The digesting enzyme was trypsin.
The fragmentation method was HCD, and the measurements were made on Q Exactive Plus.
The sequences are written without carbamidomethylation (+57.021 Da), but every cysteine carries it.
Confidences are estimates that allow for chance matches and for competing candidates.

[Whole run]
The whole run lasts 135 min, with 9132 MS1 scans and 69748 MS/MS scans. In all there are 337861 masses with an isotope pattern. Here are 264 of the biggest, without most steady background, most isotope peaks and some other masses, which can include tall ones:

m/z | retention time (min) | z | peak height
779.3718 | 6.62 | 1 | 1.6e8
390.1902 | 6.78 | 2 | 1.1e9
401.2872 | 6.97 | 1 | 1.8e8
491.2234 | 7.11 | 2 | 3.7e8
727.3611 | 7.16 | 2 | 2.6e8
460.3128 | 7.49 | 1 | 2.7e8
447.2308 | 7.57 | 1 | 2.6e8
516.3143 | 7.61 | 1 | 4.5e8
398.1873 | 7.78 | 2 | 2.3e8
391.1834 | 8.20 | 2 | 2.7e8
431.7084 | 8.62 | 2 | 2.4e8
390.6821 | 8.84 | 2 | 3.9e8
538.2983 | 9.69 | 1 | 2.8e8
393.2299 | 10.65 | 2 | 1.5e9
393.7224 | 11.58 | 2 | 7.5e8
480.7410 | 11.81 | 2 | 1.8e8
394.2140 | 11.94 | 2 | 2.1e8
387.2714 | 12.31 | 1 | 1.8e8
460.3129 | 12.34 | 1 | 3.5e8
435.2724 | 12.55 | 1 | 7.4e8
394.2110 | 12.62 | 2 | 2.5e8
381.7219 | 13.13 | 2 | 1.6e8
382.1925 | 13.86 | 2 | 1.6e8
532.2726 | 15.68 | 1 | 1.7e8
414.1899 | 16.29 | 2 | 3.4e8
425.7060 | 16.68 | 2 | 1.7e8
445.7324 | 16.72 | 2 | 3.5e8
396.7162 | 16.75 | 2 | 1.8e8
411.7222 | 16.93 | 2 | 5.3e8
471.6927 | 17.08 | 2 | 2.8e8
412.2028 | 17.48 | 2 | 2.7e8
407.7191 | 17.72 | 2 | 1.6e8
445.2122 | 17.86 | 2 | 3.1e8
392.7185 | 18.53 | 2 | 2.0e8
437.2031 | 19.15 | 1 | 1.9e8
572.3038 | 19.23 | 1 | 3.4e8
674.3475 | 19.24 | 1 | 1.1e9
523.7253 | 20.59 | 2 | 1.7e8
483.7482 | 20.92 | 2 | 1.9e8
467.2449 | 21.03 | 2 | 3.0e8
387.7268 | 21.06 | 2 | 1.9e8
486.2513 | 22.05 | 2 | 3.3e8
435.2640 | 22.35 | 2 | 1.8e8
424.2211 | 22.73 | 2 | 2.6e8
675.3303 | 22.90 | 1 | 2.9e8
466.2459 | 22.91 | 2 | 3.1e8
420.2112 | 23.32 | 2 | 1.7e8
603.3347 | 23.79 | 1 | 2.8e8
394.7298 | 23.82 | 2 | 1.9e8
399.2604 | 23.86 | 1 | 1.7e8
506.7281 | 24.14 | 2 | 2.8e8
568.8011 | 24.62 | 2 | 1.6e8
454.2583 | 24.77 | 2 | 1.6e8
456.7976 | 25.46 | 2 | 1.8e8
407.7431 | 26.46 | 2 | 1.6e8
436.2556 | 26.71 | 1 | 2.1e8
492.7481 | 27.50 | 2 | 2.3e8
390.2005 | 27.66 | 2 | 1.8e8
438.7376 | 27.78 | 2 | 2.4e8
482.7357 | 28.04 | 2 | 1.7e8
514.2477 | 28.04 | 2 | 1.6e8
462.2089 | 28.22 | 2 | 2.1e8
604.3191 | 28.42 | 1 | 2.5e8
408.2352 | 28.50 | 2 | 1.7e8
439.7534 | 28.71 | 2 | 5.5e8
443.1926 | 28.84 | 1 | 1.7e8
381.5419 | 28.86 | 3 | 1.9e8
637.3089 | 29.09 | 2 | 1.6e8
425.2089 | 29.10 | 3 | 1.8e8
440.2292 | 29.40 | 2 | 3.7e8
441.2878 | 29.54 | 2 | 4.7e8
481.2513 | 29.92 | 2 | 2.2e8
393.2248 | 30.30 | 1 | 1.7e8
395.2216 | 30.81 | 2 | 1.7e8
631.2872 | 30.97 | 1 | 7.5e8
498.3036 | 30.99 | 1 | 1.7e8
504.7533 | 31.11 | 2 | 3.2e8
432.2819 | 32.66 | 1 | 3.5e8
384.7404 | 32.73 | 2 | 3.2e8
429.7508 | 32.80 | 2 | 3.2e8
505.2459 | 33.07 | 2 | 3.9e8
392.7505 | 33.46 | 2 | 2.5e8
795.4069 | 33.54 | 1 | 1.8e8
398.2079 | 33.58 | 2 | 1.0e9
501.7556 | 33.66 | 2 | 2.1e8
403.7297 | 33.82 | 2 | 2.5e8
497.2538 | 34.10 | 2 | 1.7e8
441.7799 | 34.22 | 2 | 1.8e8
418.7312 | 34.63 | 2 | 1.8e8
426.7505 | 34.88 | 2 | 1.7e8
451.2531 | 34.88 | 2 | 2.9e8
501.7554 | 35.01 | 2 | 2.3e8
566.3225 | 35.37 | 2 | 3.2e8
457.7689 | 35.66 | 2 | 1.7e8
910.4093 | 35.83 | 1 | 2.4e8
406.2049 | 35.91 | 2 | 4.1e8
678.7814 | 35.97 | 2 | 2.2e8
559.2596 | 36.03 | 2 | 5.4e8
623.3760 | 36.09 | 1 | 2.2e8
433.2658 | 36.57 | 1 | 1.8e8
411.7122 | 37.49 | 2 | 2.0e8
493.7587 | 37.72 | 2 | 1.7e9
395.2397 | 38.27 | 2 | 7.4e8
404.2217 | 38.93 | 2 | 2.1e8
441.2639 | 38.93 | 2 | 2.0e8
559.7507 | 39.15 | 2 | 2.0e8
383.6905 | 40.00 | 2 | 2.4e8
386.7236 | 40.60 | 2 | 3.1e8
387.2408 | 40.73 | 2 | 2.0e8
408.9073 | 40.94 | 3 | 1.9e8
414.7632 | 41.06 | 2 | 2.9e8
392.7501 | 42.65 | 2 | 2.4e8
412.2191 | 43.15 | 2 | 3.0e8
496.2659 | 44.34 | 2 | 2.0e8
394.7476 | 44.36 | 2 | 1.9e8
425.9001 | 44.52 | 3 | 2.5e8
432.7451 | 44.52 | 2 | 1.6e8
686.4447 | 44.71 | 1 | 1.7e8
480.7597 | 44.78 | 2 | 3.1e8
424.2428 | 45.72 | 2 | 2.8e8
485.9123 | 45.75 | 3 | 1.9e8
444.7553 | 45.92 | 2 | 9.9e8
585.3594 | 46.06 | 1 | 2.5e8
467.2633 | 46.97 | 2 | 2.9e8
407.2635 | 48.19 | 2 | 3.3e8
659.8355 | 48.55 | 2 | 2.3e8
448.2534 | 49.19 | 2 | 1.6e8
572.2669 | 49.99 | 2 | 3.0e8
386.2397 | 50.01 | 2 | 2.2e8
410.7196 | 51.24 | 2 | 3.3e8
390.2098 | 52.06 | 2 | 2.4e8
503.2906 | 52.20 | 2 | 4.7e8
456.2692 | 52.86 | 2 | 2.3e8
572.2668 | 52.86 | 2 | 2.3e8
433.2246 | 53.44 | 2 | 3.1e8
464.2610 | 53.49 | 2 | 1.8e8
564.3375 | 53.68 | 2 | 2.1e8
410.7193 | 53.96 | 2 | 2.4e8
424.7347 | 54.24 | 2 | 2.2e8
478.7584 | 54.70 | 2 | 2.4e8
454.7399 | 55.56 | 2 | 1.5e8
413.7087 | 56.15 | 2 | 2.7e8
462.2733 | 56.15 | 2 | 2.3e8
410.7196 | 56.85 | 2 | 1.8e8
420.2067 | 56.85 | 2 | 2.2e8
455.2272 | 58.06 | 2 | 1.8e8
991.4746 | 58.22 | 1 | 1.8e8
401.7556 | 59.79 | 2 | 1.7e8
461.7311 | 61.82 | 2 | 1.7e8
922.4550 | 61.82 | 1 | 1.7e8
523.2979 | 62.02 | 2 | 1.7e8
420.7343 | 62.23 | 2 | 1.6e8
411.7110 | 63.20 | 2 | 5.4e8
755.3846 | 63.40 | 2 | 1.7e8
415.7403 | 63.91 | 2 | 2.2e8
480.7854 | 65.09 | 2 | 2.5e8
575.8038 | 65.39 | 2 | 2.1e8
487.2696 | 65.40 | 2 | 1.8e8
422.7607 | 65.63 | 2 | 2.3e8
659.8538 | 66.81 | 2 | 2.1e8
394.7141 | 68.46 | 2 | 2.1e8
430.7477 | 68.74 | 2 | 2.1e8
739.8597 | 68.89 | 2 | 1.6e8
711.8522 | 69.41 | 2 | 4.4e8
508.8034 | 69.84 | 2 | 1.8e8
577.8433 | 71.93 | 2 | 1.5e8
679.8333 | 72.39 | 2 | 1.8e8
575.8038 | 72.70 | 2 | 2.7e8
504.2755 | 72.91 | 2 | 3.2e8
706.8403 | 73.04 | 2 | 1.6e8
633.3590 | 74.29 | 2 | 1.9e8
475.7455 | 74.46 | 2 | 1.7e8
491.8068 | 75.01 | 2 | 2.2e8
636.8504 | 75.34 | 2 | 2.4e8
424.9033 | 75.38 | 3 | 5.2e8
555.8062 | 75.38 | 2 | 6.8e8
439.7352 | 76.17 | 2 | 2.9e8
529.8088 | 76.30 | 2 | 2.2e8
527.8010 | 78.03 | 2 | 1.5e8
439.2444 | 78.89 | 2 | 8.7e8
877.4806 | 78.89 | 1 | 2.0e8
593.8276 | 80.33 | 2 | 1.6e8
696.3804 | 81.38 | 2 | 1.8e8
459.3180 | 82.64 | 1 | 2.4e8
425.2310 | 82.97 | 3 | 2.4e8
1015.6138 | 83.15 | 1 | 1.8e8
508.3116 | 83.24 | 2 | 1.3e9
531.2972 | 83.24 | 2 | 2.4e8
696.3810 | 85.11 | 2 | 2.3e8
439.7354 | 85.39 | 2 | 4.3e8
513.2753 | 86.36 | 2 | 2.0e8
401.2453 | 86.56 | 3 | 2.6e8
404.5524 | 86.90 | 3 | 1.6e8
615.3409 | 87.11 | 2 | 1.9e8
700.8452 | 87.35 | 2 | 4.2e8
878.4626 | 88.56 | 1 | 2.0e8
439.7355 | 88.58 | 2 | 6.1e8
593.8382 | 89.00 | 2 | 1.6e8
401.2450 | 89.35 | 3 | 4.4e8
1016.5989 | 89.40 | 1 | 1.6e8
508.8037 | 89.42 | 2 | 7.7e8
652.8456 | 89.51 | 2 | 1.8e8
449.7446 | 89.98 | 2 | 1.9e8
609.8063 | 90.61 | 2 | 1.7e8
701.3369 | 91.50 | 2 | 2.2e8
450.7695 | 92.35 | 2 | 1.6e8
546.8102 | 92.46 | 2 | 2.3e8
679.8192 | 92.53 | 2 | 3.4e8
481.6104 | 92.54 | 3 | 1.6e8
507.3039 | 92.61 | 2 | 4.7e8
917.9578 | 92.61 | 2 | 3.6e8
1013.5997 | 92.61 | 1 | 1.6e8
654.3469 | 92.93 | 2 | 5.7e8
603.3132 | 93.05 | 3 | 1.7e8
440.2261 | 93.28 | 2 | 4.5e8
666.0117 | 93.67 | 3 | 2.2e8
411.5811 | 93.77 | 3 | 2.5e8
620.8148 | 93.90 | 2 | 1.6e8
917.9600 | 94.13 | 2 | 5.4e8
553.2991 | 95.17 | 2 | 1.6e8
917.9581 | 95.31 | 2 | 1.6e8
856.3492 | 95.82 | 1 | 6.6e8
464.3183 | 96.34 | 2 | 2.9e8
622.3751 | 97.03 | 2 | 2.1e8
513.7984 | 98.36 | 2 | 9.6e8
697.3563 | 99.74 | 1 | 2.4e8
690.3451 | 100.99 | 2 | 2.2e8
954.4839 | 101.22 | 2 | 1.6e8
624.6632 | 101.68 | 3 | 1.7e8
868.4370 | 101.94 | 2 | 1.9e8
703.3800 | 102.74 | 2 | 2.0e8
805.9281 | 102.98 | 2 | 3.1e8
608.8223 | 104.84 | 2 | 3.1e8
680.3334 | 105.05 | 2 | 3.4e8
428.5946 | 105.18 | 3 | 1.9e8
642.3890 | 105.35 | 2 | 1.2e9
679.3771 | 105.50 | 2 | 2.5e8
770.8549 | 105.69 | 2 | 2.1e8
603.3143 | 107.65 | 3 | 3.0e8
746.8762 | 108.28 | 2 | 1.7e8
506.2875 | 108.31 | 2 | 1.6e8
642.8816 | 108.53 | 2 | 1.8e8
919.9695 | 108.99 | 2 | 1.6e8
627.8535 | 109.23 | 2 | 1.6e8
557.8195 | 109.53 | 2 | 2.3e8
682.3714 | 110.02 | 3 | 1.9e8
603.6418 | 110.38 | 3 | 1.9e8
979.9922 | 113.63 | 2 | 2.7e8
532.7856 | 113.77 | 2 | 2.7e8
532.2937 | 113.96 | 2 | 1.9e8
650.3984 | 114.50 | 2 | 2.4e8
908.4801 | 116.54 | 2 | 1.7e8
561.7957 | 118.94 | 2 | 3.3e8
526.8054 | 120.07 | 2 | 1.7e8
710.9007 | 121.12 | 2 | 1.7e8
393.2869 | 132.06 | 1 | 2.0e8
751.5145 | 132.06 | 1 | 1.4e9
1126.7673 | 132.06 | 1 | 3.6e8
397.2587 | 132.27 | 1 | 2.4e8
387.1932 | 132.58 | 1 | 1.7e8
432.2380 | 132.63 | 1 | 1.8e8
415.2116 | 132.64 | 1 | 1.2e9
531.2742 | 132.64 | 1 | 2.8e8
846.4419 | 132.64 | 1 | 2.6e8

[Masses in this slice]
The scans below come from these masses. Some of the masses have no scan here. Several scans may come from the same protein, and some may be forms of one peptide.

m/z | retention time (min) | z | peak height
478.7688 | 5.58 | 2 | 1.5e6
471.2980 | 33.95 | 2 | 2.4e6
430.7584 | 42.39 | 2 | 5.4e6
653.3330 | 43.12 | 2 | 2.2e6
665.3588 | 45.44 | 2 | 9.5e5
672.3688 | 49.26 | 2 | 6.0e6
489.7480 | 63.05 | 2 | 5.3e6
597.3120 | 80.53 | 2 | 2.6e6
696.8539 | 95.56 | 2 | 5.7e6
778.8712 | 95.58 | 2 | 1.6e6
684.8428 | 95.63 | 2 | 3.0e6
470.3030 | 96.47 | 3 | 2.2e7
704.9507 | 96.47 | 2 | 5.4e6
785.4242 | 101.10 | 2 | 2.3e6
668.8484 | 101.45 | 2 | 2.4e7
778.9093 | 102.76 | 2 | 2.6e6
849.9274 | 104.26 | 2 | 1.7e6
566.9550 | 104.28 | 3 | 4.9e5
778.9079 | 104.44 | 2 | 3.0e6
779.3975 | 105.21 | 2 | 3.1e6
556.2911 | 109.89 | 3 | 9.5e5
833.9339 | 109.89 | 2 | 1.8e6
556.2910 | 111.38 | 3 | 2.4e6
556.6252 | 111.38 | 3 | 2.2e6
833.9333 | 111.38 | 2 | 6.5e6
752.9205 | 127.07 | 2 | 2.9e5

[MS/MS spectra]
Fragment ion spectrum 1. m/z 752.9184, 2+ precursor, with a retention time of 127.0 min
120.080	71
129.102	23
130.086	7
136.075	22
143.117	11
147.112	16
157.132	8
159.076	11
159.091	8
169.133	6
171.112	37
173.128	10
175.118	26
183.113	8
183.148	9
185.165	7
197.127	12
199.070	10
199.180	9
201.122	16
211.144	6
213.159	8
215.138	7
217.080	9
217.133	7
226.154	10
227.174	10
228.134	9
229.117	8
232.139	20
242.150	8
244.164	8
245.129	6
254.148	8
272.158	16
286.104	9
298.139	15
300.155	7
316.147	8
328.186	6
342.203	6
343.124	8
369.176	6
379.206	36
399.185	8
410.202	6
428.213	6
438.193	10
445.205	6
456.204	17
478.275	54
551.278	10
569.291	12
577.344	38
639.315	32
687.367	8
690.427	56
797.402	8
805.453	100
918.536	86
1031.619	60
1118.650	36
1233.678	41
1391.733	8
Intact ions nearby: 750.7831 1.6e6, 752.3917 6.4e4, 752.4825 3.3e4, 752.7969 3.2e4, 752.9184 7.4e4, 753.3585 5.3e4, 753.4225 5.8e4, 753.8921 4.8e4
Proposed sequence: LGTN[Deamidated]SLLDLVVFGR, 0.99
Peak annotations: y(1) (175.118); y(2) (232.139); y(3) (379.206); y(4) (478.275); y(5) (577.344); y(6) (690.427); y(7) (805.453); y(8) (918.536); y(9) (1031.619); y(10) (1118.650); y(11) (1233.678); y(13) (1391.733); b(2) (171.112); b(3) (272.158); y(13)-H2O++ (687.367); b(3)-H2O (254.148); b(4)-H2O (369.176); b(5)-H2O (456.204); b(6)-H2O (569.291); b(8)-H2O (797.402); a(2) (143.117); a(3) (244.164); int(GT) (159.076); int(SL-CO) (173.128); int(SL-H2O) (183.113); int(LV-CO) (185.165); int(TN[Deamidated]-H2O) (199.070); int(LL-CO) (199.180); int(SL) (201.122); int(LV) (213.159); int(TN[Deamidated]) (217.080); int(LL) (227.174); int(LD) (229.117); int(N[Deamidated]SL-H2O) (298.139); int(N[Deamidated]SL) (316.147); int(DLV) (328.186); int(LLD) (342.203); imm(F) (120.080)

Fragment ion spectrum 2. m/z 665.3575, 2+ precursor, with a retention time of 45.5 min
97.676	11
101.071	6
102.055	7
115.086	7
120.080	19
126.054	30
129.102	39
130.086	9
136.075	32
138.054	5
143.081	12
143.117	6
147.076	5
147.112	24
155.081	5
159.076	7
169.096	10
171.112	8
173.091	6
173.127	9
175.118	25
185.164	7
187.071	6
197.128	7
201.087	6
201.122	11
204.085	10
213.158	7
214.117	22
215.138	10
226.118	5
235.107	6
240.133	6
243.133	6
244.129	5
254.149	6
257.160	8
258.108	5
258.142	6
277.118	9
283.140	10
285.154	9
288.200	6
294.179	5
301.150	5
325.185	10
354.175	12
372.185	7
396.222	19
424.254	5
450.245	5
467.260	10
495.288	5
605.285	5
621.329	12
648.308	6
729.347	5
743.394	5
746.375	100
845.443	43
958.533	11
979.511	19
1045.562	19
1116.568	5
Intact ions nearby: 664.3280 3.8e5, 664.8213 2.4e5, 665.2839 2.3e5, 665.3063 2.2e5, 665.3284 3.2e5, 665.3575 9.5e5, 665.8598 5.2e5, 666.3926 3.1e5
Proposed sequence: AAAASIVPTSSGAAR, 0.99
Peak annotations: y(1) (175.118); y(8) (746.375); y(9) (845.443); y(10) (958.533); y(11) (1045.562); b(2) (143.081); b(3) (214.117); b(4) (285.154); b(5) (372.185); y(8)-NH3 (729.347); y(14)-NH3++ (621.329); b(5)-H2O (354.175); b(6)-H2O (467.260); a(2) (115.086); a(4) (257.160); int(AAAS) (301.150)

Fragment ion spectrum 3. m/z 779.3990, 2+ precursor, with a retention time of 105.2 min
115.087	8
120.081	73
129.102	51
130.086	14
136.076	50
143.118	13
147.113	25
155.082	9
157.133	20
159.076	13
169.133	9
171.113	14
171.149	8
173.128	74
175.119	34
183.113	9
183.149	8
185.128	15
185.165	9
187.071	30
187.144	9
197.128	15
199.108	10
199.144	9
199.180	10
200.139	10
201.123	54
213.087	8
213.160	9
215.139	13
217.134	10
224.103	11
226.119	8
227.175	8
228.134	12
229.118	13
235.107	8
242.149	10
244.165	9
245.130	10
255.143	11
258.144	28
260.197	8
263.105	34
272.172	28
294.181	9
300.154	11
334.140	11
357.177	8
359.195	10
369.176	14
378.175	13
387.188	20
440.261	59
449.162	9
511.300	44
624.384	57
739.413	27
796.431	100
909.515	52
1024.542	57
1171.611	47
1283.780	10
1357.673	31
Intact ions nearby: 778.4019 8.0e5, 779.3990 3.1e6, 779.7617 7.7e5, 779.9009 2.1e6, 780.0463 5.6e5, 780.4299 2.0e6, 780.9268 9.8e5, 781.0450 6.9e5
Proposed sequence: SLGQ[Deamidated]FN[Deamidated]LGDIAPAPR, 0.99
Peak annotations: y(1) (175.119); y(2) (272.172); y(4) (440.261); y(5) (511.300); y(6) (624.384); y(7) (739.413); y(8) (796.431); y(9) (909.515); y(10) (1024.542); y(11) (1171.611); y(13) (1357.673); b(2) (201.123); b(3) (258.144); b(4) (387.188); y(2)-NH3 (255.143); b(2)-H2O (183.113); b(4)-H2O (369.176); a(2) (173.128); a(4) (359.195); int(LG-CO) (143.118); int(IA-CO) (157.133); int(GQ[Deamidated]-CO) (159.076); int(LG) (171.113); int(IA) (185.128); int(GQ[Deamidated]) (187.071); int(N[Deamidated]L) (229.118); int(FN[Deamidated]-CO) (235.107); int(FN[Deamidated]) (263.105); int(LGQ[Deamidated]) (300.154); int(GQ[Deamidated]F) (334.140); int(GDIA) (357.177); imm(F) (120.081)

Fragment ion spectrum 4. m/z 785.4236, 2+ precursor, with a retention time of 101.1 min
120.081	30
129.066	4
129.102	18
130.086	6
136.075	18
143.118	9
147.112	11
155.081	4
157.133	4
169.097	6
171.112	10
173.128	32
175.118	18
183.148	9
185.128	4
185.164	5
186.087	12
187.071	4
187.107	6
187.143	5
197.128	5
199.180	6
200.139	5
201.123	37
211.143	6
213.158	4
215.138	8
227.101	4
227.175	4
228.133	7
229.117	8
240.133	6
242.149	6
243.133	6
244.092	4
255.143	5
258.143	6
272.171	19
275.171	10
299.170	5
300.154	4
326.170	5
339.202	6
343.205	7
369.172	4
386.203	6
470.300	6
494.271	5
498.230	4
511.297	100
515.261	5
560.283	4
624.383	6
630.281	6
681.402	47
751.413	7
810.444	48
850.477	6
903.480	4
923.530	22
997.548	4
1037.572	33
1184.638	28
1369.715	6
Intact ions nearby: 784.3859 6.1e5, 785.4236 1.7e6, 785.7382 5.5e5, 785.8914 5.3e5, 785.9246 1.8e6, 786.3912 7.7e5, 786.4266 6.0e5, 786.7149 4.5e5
Proposed sequence: unknown

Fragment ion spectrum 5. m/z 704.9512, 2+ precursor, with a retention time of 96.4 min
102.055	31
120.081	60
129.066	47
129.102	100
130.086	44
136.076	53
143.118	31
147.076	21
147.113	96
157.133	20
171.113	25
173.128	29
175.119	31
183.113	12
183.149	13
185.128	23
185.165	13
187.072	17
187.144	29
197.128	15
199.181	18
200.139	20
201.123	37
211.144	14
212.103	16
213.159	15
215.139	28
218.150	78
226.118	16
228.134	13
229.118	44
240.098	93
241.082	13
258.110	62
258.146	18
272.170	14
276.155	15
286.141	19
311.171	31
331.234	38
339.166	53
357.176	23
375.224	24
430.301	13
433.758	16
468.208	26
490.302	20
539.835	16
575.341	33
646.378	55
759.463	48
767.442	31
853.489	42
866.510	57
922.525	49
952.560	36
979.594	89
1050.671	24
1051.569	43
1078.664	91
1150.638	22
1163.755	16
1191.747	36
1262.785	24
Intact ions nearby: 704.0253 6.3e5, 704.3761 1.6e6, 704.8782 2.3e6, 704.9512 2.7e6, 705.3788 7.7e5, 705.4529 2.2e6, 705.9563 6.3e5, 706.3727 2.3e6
Proposed sequence: TLALRPDVIVLAK, 0.99
Peak annotations: y(1) (147.113); y(2) (218.150); y(3) (331.234); y(4) (430.301); b(2) (215.139); b(7) (767.442); b(8) (866.510); b(8)++ (433.758); b(9) (979.594); b(9)++ (490.302); b(10) (1078.664); b(10)++ (539.835); b(11) (1191.747); b(12) (1262.785); y(1)-H2O (129.102); y(1)-NH3 (130.086); y(2)-H2O (200.139); y(2)-NH3 (201.123); b(2)-H2O (197.128); a(2) (187.144); a(10) (1050.671); a(11) (1163.755)

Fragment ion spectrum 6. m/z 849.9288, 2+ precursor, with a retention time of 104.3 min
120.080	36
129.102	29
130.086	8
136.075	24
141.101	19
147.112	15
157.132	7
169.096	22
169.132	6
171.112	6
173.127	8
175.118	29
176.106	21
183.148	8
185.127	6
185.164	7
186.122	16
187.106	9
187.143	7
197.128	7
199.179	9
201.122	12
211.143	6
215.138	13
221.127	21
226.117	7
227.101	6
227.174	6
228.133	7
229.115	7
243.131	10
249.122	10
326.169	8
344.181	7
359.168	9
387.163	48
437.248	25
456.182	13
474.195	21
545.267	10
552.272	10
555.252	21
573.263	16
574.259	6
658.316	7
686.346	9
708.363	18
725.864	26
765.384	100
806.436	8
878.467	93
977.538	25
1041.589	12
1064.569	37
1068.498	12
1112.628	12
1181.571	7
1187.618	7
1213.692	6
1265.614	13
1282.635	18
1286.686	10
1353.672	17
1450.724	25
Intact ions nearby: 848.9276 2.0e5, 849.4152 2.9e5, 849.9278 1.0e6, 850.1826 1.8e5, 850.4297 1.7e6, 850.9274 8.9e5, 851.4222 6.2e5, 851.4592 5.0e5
Proposed sequence: FTPAW[Dioxidation]SVIGGVDYVR, 0.90
Peak annotations: y(1) (175.118); y(3) (437.248); y(4) (552.272); y(6) (708.363); y(7) (765.384); y(8) (878.467); y(9) (977.538); y(10) (1064.569); y(11) (1282.635); y(12) (1353.672); y(13) (1450.724); y(13)++ (725.864); b(2) (249.122); y(11)-NH3 (1265.614); a(2) (221.127); int(PA-CO) (141.101); int(PA) (169.096); int(IG) (171.112); int(SV) (187.106); int(IGG) (228.133); int(PAW[Dioxidation]) (387.163); int(PAW[Dioxidation]S) (474.195); int(PAW[Dioxidation]SV) (573.263); int(PAW[Dioxidation]SVI) (686.346); imm(F) (120.080); imm(Y) (136.075)

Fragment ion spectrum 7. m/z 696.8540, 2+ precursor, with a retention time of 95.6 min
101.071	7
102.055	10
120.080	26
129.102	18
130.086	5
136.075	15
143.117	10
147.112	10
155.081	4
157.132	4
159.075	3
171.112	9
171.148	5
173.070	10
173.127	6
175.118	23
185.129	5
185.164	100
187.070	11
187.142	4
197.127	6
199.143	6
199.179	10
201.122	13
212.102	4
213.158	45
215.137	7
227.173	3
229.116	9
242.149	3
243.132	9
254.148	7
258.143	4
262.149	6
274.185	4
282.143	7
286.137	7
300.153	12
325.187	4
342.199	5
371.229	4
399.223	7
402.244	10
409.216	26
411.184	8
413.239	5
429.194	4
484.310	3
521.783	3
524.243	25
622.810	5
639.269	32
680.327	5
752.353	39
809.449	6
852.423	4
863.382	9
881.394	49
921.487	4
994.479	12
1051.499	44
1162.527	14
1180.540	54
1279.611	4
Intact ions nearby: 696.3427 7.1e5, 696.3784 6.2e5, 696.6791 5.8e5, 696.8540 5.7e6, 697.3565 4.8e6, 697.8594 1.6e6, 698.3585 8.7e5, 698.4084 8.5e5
Proposed sequence: IVQ[Deamidated]GLEIDDFSR, 0.99
Peak annotations: y(1) (175.118); y(2) (262.149); y(3) (409.216); y(4) (524.243); y(5) (639.269); y(6) (752.353); y(7) (881.394); y(8) (994.479); y(9) (1051.499); y(10) (1180.540); y(11) (1279.611); b(2) (213.158); b(3) (342.199); b(4) (399.223); y(7)-H2O (863.382); y(10)-H2O (1162.527); b(8)-NH3 (852.423); a(2) (185.164); a(4) (371.229); int(GL-CO) (143.117); int(Q[Deamidated]G-CO) (159.075); int(GL) (171.112); int(Q[Deamidated]G) (187.070); int(VQ[Deamidated]-CO) (201.122); int(LE-CO) (215.137); int(VQ[Deamidated]) (229.116); int(LE) (243.132); int(VQ[Deamidated]G) (286.137); int(Q[Deamidated]GL) (300.153); int(GLEI) (413.239); int(Q[Deamidated]GLE) (429.194); imm(E) (102.055); imm(F) (120.080)

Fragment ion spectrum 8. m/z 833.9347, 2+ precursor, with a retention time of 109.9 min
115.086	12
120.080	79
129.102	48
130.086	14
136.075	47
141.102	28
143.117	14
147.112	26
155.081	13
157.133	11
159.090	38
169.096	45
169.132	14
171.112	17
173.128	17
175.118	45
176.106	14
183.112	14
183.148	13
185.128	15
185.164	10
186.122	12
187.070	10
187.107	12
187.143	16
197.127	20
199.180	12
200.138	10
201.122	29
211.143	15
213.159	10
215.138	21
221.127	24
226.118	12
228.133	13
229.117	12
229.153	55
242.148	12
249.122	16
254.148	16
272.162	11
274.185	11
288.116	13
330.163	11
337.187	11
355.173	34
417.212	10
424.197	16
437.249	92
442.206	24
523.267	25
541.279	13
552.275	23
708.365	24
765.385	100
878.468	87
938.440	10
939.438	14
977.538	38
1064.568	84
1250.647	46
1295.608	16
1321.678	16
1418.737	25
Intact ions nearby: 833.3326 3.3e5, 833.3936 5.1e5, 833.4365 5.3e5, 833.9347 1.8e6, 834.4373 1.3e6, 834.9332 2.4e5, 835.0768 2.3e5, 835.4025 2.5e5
Compared with scan 6, the neutral mass is about 31.99 Da lighter. Shared peaks include that scan's y(1), y(3), y(4), y(6), y(7), y(8), y(9) and y(10). Moved by the same mass: scan 6's y(11) to 1250.647, y(12) to 1321.678, y(13) to 1418.737.
Proposed sequence: FTPAWSVIGGVDYVR, 0.99
Peak annotations: y(1) (175.118); y(2) (274.185); y(3) (437.249); y(4) (552.275); y(6) (708.365); y(7) (765.385); y(8) (878.468); y(9) (977.538); y(10) (1064.568); y(11) (1250.647); y(12) (1321.678); y(13) (1418.737); b(2) (249.122); b(4) (417.212); a(2) (221.127); int(PA-CO) (141.102); int(IG-CO) (143.117); int(PA) (169.096); int(IG) (171.112); int(VI-CO) (185.164); int(SV) (187.107); int(VI) (213.159); int(IGG) (228.133); int(PAW) (355.173); int(PAWS) (442.206); int(PAWSV) (541.279); imm(F) (120.080); imm(Y) (136.075); imm(W) (159.090)

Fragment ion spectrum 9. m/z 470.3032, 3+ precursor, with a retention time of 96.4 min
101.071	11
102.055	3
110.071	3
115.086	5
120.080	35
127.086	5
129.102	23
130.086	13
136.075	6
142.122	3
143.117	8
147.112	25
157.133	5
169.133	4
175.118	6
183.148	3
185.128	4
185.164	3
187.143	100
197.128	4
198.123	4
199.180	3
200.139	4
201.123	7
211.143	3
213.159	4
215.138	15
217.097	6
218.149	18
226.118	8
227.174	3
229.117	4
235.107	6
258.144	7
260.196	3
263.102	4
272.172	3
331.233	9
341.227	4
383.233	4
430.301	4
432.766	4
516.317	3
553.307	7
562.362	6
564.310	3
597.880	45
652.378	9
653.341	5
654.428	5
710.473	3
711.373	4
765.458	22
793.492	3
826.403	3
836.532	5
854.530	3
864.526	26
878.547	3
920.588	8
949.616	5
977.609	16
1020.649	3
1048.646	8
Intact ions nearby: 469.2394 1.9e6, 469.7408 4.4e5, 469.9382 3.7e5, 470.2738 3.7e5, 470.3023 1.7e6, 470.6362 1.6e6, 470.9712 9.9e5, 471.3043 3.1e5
Same neutral mass as scan 5, at another charge and at about the same time. The peaks in common include that scan's b(2), y(1), y(2), y(3) and y(4).
Proposed sequence: TLALRPDVIVLAK, 0.99
Peak annotations: y(1) (147.112); y(2) (218.149); y(3) (331.233); y(4) (430.301); y(8) (854.530); y(10)++ (562.362); y(11)++ (597.880); y(12)++ (654.428); b(2) (215.138); y(1)-H2O (129.102); y(1)-NH3 (130.086); y(2)-H2O (200.139); y(2)-NH3 (201.123); b(2)-H2O (197.128); a(2) (187.143); int(LA-CO) (157.133); int(LA) (185.128); int(VI-CO) (185.164); int(VI) (213.159); int(ALR) (341.227)

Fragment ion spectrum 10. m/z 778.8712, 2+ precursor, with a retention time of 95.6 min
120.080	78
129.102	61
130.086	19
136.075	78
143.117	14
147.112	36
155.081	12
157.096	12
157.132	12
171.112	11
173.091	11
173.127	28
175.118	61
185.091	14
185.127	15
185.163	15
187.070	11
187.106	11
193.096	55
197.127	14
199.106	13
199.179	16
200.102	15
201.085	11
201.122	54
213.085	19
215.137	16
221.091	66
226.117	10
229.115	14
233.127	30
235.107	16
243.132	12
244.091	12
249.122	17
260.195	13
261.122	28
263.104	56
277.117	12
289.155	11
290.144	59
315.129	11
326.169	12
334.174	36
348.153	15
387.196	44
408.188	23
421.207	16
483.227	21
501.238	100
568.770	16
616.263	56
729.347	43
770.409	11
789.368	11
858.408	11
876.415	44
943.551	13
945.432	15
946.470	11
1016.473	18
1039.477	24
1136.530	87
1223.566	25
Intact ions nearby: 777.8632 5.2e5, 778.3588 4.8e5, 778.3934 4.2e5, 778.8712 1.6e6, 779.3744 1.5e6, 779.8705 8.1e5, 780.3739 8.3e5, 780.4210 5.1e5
Proposed sequence: GYLSPYFIN[Deamidated]NPDR, 0.95
Peak annotations: y(1) (175.118); y(2) (290.144); y(3) (387.196); y(4) (501.238); y(5) (616.263); y(6) (729.347); y(7) (876.415); y(8) (1039.477); y(9) (1136.530); y(9)++ (568.770); y(10) (1223.566); b(2) (221.091); b(3) (334.174); b(4) (421.207); y(4)-H2O (483.227); y(7)-H2O (858.408); a(2) (193.096); int(SP-CO) (157.096); int(LS-CO) (173.127); int(SP) (185.091); int(LS) (201.122); int(PD) (213.085); int(IN[Deamidated]) (229.115); int(PY-CO) (233.127); int(PY) (261.122); int(SPY) (348.153); int(PYF) (408.188); imm(F) (120.080); imm(Y) (136.075)

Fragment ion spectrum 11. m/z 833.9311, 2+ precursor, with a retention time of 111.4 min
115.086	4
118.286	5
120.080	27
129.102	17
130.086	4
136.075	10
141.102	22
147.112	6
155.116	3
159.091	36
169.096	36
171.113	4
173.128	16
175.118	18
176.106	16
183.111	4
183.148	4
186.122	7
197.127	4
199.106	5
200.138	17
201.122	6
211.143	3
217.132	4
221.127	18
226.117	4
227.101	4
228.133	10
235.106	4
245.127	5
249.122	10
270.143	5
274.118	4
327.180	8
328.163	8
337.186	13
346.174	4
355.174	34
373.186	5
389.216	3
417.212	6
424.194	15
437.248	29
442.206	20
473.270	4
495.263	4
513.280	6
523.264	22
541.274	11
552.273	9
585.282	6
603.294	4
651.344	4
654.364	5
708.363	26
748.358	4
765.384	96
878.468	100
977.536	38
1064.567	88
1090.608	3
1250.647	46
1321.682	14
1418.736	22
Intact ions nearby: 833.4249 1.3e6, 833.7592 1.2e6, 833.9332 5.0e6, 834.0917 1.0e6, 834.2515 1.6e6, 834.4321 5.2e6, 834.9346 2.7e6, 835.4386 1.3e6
Same precursor as scan 8. The peaks in common include scan 8's y(6), y(7), y(8), y(9), y(10), y(11), y(12) and y(13).
Proposed sequence: FTPAWSVIGGVDYVR, 0.99
Peak annotations: y(1) (175.118); y(3) (437.248); y(4) (552.273); y(5) (651.344); y(6) (708.363); y(7) (765.384); y(8) (878.468); y(9) (977.536); y(10) (1064.567); y(11) (1250.647); y(12) (1321.682); y(13) (1418.736); b(2) (249.122); b(3) (346.174); b(4) (417.212); b(5) (603.294); y(7)-NH3 (748.358); b(3)-H2O (328.163); b(5)-H2O (585.282); a(2) (221.127); a(4) (389.216); int(PA-CO) (141.102); int(PA) (169.096); int(IG) (171.113); int(TP) (199.106); int(IGG) (228.133); int(TPA) (270.143); int(WS) (274.118); int(PAW) (355.174); int(WSV) (373.186); int(PAWS) (442.206); int(PAWSV) (541.274); imm(F) (120.080); imm(Y) (136.075); imm(W) (159.091)

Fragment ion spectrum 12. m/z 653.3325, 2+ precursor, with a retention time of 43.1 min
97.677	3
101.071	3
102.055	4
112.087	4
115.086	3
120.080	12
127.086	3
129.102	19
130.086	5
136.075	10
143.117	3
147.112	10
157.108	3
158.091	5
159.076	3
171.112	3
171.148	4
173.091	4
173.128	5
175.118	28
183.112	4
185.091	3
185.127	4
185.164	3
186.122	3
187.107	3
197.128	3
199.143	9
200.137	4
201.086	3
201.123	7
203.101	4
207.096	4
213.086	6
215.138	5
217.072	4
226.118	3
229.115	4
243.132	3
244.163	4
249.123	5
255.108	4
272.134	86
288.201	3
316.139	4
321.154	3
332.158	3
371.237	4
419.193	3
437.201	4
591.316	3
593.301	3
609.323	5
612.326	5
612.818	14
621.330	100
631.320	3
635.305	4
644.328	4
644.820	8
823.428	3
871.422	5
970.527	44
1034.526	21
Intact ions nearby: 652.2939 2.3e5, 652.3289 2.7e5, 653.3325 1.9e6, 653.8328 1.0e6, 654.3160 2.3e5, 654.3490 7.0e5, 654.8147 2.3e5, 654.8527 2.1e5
Proposed sequence: RN[Deamidated]TGQLAEM[Oxidation]IR, 0.50 or something else, 0.50
Peak annotations: y(1) (175.118); y(2) (288.201); y(9) (1034.526); b(2) (272.134); b(8) (871.422); y(1)-H2O (157.108); y(1)-NH3 (158.091); y(3)-CH4SO (371.237); y(9)-CH4SO (970.527); b(2)-NH3 (255.108); parent-CH4SO++ (621.330); parent-H2O++ (644.328); parent-NH3++ (644.820); imm(Q) (101.071); imm(E) (102.055); imm(R-NH3) (112.087)

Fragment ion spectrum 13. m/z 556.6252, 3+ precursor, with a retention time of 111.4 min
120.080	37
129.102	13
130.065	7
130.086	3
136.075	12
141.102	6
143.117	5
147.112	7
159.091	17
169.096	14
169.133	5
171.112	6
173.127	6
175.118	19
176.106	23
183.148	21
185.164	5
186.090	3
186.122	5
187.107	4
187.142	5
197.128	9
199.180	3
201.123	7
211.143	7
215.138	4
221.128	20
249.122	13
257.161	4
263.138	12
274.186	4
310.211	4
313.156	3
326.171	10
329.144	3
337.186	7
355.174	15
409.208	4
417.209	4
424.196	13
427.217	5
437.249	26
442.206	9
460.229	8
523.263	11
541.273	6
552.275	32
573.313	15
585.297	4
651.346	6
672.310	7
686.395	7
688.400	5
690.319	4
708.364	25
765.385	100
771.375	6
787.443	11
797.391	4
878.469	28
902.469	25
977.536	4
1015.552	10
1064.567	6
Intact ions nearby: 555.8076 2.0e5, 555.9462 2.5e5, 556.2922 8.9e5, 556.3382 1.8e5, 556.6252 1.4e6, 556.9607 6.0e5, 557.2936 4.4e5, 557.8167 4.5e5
Proposed sequence: FTPAWSVIGGVDYVR selected as M+1, 0.99
Peak annotations: y(1) (175.118); y(2) (274.186); y(3) (437.249); y(4) (552.275); y(5) (651.346); y(6) (708.364); y(7) (765.385); y(8) (878.469); y(9) (977.536); y(10) (1064.567); b(2) (249.122); b(4) (417.209); b(6) (690.319); b(8) (902.469); y(2)-NH3 (257.161); b(6)-H2O (672.310); b(7)-H2O (771.375); a(2) (221.128); int(PA-CO) (141.102); int(IG-CO) (143.117); int(PA) (169.096); int(IG) (171.112); int(SV) (187.107); int(YV) (263.138); int(GGVD) (329.144); int(PAW) (355.174); int(PAWS) (442.206); int(PAWSV) (541.273); imm(F) (120.080); imm(Y) (136.075); imm(W) (159.091)

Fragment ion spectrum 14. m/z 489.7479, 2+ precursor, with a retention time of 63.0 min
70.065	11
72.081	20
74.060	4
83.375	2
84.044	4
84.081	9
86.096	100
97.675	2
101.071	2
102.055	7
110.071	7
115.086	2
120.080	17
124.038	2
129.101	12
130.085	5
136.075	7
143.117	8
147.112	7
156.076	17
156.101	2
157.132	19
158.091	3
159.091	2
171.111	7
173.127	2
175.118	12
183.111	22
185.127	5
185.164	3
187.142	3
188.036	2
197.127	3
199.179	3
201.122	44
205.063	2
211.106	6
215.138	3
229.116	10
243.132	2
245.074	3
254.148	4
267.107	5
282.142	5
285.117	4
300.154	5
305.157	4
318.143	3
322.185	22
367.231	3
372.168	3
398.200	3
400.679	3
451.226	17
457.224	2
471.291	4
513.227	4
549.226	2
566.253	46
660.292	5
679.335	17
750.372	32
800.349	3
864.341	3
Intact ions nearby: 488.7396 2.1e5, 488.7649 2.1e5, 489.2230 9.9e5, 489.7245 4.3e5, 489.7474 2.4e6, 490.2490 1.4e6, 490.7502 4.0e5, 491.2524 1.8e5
Proposed sequence: EVAIDEFR, 0.99
Peak annotations: y(1) (175.118); y(2) (322.185); y(3) (451.226); y(4) (566.253); y(5) (679.335); y(6) (750.372); b(2) (229.116); b(3) (300.154); y(1)-NH3 (158.091); y(2)-NH3 (305.157); y(4)-NH3 (549.226); b(2)-H2O (211.106); b(3)-H2O (282.142); a(1) (102.055); a(2) (201.122); int(VA-CO) (143.117); int(AI-CO) (157.132); int(VA) (171.111); int(AI) (185.127); int(DE) (245.074); imm(V) (72.081); imm(E-H2O) (84.044); imm(L/I) (86.096); imm(F) (120.080)

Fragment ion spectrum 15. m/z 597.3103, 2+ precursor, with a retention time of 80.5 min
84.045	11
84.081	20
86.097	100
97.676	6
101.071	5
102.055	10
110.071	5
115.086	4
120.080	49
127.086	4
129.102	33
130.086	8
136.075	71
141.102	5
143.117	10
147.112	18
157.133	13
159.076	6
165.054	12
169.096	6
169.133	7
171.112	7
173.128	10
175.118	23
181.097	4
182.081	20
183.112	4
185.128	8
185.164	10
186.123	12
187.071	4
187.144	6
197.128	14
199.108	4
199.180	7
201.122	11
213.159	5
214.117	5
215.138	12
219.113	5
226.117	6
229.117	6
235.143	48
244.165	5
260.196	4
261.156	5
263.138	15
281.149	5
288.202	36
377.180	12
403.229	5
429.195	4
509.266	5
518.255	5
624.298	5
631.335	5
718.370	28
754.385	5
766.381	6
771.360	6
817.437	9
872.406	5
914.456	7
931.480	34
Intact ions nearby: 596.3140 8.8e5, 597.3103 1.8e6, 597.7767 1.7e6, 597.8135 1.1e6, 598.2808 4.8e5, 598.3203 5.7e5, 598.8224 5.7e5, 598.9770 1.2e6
Proposed sequence: YVNVSLDN[Deamidated]IR, 0.99
Peak annotations: y(1) (175.118); y(2) (288.202); y(3) (403.229); y(4) (518.255); y(5) (631.335); y(6) (718.370); y(7) (817.437); y(8) (931.480); b(2) (263.138); b(3) (377.180); y(8)-NH3 (914.456); a(2) (235.143); int(SL-CO) (173.128); int(SL-H2O) (183.112); int(VN-CO) (186.123); int(SL) (201.122); int(VN) (214.117); int(LD) (229.117); imm(L/I) (86.097); imm(Y) (136.075)

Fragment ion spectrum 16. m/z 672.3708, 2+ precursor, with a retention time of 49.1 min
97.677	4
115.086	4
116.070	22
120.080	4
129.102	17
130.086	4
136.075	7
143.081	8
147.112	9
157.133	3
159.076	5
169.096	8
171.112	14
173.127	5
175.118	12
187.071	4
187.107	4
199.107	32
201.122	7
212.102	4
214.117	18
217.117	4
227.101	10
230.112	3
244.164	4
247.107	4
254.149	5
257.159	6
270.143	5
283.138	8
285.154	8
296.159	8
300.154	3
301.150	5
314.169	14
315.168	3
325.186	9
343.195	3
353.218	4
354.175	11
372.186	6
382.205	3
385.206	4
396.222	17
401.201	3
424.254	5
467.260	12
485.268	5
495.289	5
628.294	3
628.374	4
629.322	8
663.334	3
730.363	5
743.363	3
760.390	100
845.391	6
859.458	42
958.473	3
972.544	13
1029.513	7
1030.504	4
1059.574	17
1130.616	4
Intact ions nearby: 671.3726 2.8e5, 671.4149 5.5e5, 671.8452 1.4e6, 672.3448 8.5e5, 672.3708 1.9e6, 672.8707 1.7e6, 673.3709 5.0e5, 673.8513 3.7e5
Proposed sequence: no peptide assigned

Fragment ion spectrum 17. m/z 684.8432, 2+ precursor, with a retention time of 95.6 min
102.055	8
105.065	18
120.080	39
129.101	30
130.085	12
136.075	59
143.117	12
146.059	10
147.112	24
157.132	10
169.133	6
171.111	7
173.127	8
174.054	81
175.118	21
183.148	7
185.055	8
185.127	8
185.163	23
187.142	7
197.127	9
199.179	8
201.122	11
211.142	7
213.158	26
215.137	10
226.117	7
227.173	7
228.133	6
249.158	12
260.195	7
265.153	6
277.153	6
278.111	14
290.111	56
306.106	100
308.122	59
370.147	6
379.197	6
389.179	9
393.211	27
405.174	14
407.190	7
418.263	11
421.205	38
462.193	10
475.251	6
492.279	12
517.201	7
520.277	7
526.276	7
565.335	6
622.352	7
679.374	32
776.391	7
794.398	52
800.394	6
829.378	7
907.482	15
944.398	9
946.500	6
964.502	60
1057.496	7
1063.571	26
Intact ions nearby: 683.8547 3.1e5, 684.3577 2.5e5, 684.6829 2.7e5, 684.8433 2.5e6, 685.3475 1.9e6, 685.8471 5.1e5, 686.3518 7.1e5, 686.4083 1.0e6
Proposed sequence: SW[Dioxidation]VGLDGGFGTIK, 0.90
Peak annotations: y(1) (147.112); y(2) (260.195); y(4) (418.263); y(5) (565.335); y(6) (622.352); y(7) (679.374); y(8) (794.398); y(9) (907.482); y(10) (964.502); y(11) (1063.571); b(2) (306.106); b(3) (405.174); b(4) (462.193); y(1)-H2O (129.101); y(1)-NH3 (130.085); y(8)-H2O (776.391); y(10)-H2O (946.500); a(2) (278.111); imm(F) (120.080)

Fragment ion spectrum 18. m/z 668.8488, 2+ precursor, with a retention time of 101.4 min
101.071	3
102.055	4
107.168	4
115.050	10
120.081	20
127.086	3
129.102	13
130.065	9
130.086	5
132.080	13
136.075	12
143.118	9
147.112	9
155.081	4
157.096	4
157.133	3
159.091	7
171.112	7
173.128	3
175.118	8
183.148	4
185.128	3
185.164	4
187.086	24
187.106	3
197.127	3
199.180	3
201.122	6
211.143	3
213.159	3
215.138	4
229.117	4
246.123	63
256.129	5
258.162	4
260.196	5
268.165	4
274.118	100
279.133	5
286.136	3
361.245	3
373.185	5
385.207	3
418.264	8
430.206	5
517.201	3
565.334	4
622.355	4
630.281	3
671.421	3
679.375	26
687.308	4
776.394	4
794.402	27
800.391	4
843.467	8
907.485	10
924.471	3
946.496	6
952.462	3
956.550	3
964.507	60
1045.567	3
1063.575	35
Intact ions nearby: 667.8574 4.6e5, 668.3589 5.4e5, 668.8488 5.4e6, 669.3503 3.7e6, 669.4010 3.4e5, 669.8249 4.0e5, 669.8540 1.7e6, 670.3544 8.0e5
Against scan 17, this peptide measures about 31.99 Da lighter. Recurring here: scan 17's y(4), y(5), y(6), y(7), y(8), y(9), y(10) and y(11). Shifted by that mass: that scan's b(2) to 274.118, b(3) to 373.185, b(4) to 430.206.
Proposed sequence: SWVGLDGGFGTIK, 0.99
Peak annotations: y(1) (147.112); y(2) (260.196); y(3) (361.245); y(4) (418.264); y(5) (565.334); y(6) (622.355); y(7) (679.375); y(8) (794.402); y(9) (907.485); y(10) (964.507); y(11) (1063.575); b(2) (274.118); b(3) (373.185); b(4) (430.206); y(1)-H2O (129.102); y(1)-NH3 (130.086); y(8)-H2O (776.394); y(10)-H2O (946.496); y(11)-H2O (1045.567); a(2) (246.123); int(GG) (115.050); int(GL-CO) (143.118); int(VG) (157.096); int(GL) (171.112); int(TI-H2O) (197.127); int(LD-CO) (201.122); int(TI) (215.138); int(LD) (229.117); int(GLD) (286.136); int(VGLD) (385.207); imm(F) (120.081); imm(W) (159.091)

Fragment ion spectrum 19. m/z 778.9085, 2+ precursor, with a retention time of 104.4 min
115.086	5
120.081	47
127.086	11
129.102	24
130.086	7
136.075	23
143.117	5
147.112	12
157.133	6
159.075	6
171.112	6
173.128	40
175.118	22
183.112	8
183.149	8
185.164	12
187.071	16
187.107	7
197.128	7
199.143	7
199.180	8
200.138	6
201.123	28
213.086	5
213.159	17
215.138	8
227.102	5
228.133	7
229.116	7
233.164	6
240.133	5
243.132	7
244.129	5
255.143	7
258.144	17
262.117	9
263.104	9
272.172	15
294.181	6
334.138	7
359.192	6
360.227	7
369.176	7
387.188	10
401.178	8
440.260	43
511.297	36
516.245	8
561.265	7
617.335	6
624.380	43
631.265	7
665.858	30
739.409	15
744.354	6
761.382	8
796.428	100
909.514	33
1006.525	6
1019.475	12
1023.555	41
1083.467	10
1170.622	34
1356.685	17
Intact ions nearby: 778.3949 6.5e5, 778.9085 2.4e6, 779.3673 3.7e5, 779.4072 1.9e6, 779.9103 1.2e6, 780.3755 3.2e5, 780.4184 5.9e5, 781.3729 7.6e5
Compared with scan 3, the neutral mass is about 0.98 Da lighter. Recurring here: that scan's y(1), y(2), y(4), y(5), y(6), y(7), y(8) and y(9). Moved by the same mass: that scan's y(10) to 1023.555, y(11) to 1170.622, y(13) to 1356.685.
Proposed sequence: SLGQ[Deamidated]FNLGDIAPAPR, 0.99
Peak annotations: y(1) (175.118); y(2) (272.172); y(4) (440.260); y(5) (511.297); y(6) (624.380); y(7) (739.409); y(8) (796.428); y(9) (909.514); y(10) (1023.555); y(11) (1170.622); y(13) (1356.685); b(2) (201.123); b(3) (258.144); b(4) (387.188); b(7) (761.382); y(2)-NH3 (255.143); y(10)-NH3 (1006.525); b(2)-H2O (183.112); b(3)-H2O (240.133); b(4)-H2O (369.176); b(5)-H2O (516.245); b(6)-NH3 (631.265); b(7)-NH3 (744.354); a(2) (173.128); a(4) (359.192); int(LG-CO) (143.117); int(GQ[Deamidated]-CO) (159.075); int(LG) (171.112); int(GQ[Deamidated]) (187.071); int(NL-CO) (200.138); int(NL) (228.133); int(DI) (229.116); int(FN) (262.117); int(GQ[Deamidated]F) (334.138); imm(F) (120.081)

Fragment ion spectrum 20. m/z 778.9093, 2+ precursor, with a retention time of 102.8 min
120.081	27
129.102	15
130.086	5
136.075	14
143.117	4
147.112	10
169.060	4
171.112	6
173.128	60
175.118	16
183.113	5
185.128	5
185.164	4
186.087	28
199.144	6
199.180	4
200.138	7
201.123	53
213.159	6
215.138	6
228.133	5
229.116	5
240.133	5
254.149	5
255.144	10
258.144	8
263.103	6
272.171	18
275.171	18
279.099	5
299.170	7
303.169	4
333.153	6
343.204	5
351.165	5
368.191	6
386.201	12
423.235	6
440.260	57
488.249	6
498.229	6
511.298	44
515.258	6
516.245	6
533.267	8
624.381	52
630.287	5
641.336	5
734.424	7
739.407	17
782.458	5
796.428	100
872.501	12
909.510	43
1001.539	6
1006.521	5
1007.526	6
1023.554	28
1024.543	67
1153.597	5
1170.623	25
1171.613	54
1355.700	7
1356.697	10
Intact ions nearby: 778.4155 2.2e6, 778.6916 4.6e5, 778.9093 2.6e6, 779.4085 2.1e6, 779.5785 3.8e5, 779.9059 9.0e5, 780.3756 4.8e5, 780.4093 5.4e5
The same precursor as scan 19, but 2 min earlier. A modification may sit on another residue here, which would move the fragments between the two sites. Recurring here: that scan's y(2), y(4), y(5), y(6), y(7), y(8), y(9) and y(13).
Proposed sequence: SLGQFN[Deamidated]LGDIAPAPR, 0.65 or SLGQFNLGDIAPAPR selected as M+1, 0.30
Peak annotations for the leading candidate: y(1) (175.118); y(2) (272.171); y(3) (343.204); y(4) (440.260); y(5) (511.298); y(6) (624.381); y(7) (739.407); y(8) (796.428); y(9) (909.510); y(10) (1024.543); y(11) (1171.613); y(13) (1356.697); b(2) (201.123); b(3) (258.144); b(4) (386.201); b(5) (533.267); y(2)-NH3 (255.144); y(4)-NH3 (423.235); y(10)-H2O (1006.521); y(11)-H2O (1153.597); y(12)-H2O++ (641.336); b(2)-H2O (183.113); b(3)-H2O (240.133); b(4)-H2O (368.191); b(5)-H2O (515.258); b(5)-NH3 (516.245); b(6)-H2O (630.287); a(2) (173.128); int(LG-CO) (143.117); int(LG) (171.112); int(IA) (185.128); int(GQ) (186.087); int(N[Deamidated]L) (229.116); int(FN[Deamidated]) (263.103); int(LGQ) (299.170); int(GQF) (333.153); imm(F) (120.081); y(10)-H2O isotope (1007.526)

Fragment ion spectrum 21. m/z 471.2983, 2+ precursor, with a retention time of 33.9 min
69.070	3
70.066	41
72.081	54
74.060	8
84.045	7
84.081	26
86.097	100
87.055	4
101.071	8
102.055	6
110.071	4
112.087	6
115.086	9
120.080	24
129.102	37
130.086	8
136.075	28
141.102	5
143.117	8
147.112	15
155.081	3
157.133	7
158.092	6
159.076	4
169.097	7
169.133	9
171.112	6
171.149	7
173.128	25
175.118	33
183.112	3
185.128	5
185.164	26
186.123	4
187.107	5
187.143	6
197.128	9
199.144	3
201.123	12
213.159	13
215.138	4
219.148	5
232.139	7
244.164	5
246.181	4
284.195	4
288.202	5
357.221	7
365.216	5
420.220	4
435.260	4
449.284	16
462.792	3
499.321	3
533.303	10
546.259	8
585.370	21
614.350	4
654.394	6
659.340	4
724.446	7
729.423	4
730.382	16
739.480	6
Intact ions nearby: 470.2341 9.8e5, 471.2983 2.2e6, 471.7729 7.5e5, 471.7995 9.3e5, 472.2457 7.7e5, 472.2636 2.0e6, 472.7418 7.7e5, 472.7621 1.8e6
Proposed sequence: TVRPISIR, 0.85 or something else, 0.15
Peak annotations: y(1) (175.118); y(2) (288.202); y(5) (585.370); b(2) (201.123); b(3) (357.221); b(6) (654.394); y(1)-NH3 (158.092); y(6)-NH3 (724.446); b(2)-H2O (183.112); a(1) (74.060); a(2) (173.128); imm(P) (70.066); imm(V) (72.081); imm(L/I) (86.097); imm(R-NH3) (112.087)

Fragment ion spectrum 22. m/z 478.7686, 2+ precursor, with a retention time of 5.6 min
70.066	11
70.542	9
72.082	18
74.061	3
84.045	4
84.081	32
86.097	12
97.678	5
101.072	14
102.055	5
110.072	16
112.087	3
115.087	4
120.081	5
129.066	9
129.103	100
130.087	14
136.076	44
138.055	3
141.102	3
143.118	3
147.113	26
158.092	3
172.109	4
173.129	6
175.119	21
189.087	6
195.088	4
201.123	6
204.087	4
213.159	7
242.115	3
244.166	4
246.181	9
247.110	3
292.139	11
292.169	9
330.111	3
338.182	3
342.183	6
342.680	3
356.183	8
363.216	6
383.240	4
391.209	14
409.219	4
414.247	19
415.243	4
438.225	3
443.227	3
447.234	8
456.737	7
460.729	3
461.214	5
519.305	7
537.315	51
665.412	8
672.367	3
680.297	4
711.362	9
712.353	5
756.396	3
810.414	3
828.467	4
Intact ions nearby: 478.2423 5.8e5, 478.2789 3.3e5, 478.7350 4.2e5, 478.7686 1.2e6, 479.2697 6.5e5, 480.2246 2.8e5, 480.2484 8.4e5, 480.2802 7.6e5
Proposed sequence: GAYKPGHVK, 0.99
Peak annotations: y(1) (147.113); y(2) (246.181); y(3) (383.240); y(5) (537.315); y(6) (665.412); y(7) (828.467); b(2) (129.066); b(7) (711.362); b(7)++ (356.183); y(1)-H2O (129.103); y(1)-NH3 (130.087); a(2) (101.072); int(PGH) (292.139); int(PGHV) (391.209); imm(P) (70.066); imm(V) (72.082); imm(K-NH3) (84.081); imm(H) (110.072); imm(Y) (136.076)

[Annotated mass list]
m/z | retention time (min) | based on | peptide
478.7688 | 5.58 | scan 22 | GAYKPGHVK
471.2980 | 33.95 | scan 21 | TVRPISIR
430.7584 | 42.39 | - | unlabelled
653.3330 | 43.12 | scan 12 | RN[Deamidated]TGQLAEM[Oxidation]IR (only a guess)
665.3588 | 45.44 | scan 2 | AAAASIVPTSSGAAR
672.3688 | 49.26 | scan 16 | unlabelled
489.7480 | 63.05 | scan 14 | EVAIDEFR
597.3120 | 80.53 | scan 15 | YVNVSLDN[Deamidated]IR
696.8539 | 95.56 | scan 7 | IVQ[Deamidated]GLEIDDFSR
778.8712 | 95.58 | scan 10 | GYLSPYFIN[Deamidated]NPDR
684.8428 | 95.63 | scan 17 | SW[Dioxidation]VGLDGGFGTIK
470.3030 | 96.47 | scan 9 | TLALRPDVIVLAK
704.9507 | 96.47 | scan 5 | TLALRPDVIVLAK
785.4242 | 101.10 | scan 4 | unlabelled
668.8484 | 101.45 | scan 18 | SWVGLDGGFGTIK
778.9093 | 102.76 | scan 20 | SLGQFN[Deamidated]LGDIAPAPR (uncertain)
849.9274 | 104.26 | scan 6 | FTPAW[Dioxidation]SVIGGVDYVR
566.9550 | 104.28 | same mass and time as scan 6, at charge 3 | FTPAW[Dioxidation]SVIGGVDYVR
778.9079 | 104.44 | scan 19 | SLGQ[Deamidated]FNLGDIAPAPR
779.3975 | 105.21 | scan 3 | SLGQ[Deamidated]FN[Deamidated]LGDIAPAPR
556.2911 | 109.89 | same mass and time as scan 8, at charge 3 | FTPAWSVIGGVDYVR
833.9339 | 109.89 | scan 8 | FTPAWSVIGGVDYVR
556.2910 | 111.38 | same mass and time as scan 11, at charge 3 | FTPAWSVIGGVDYVR
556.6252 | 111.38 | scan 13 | FTPAWSVIGGVDYVR selected as M+1
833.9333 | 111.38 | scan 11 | FTPAWSVIGGVDYVR
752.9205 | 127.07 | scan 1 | LGTN[Deamidated]SLLDLVVFGR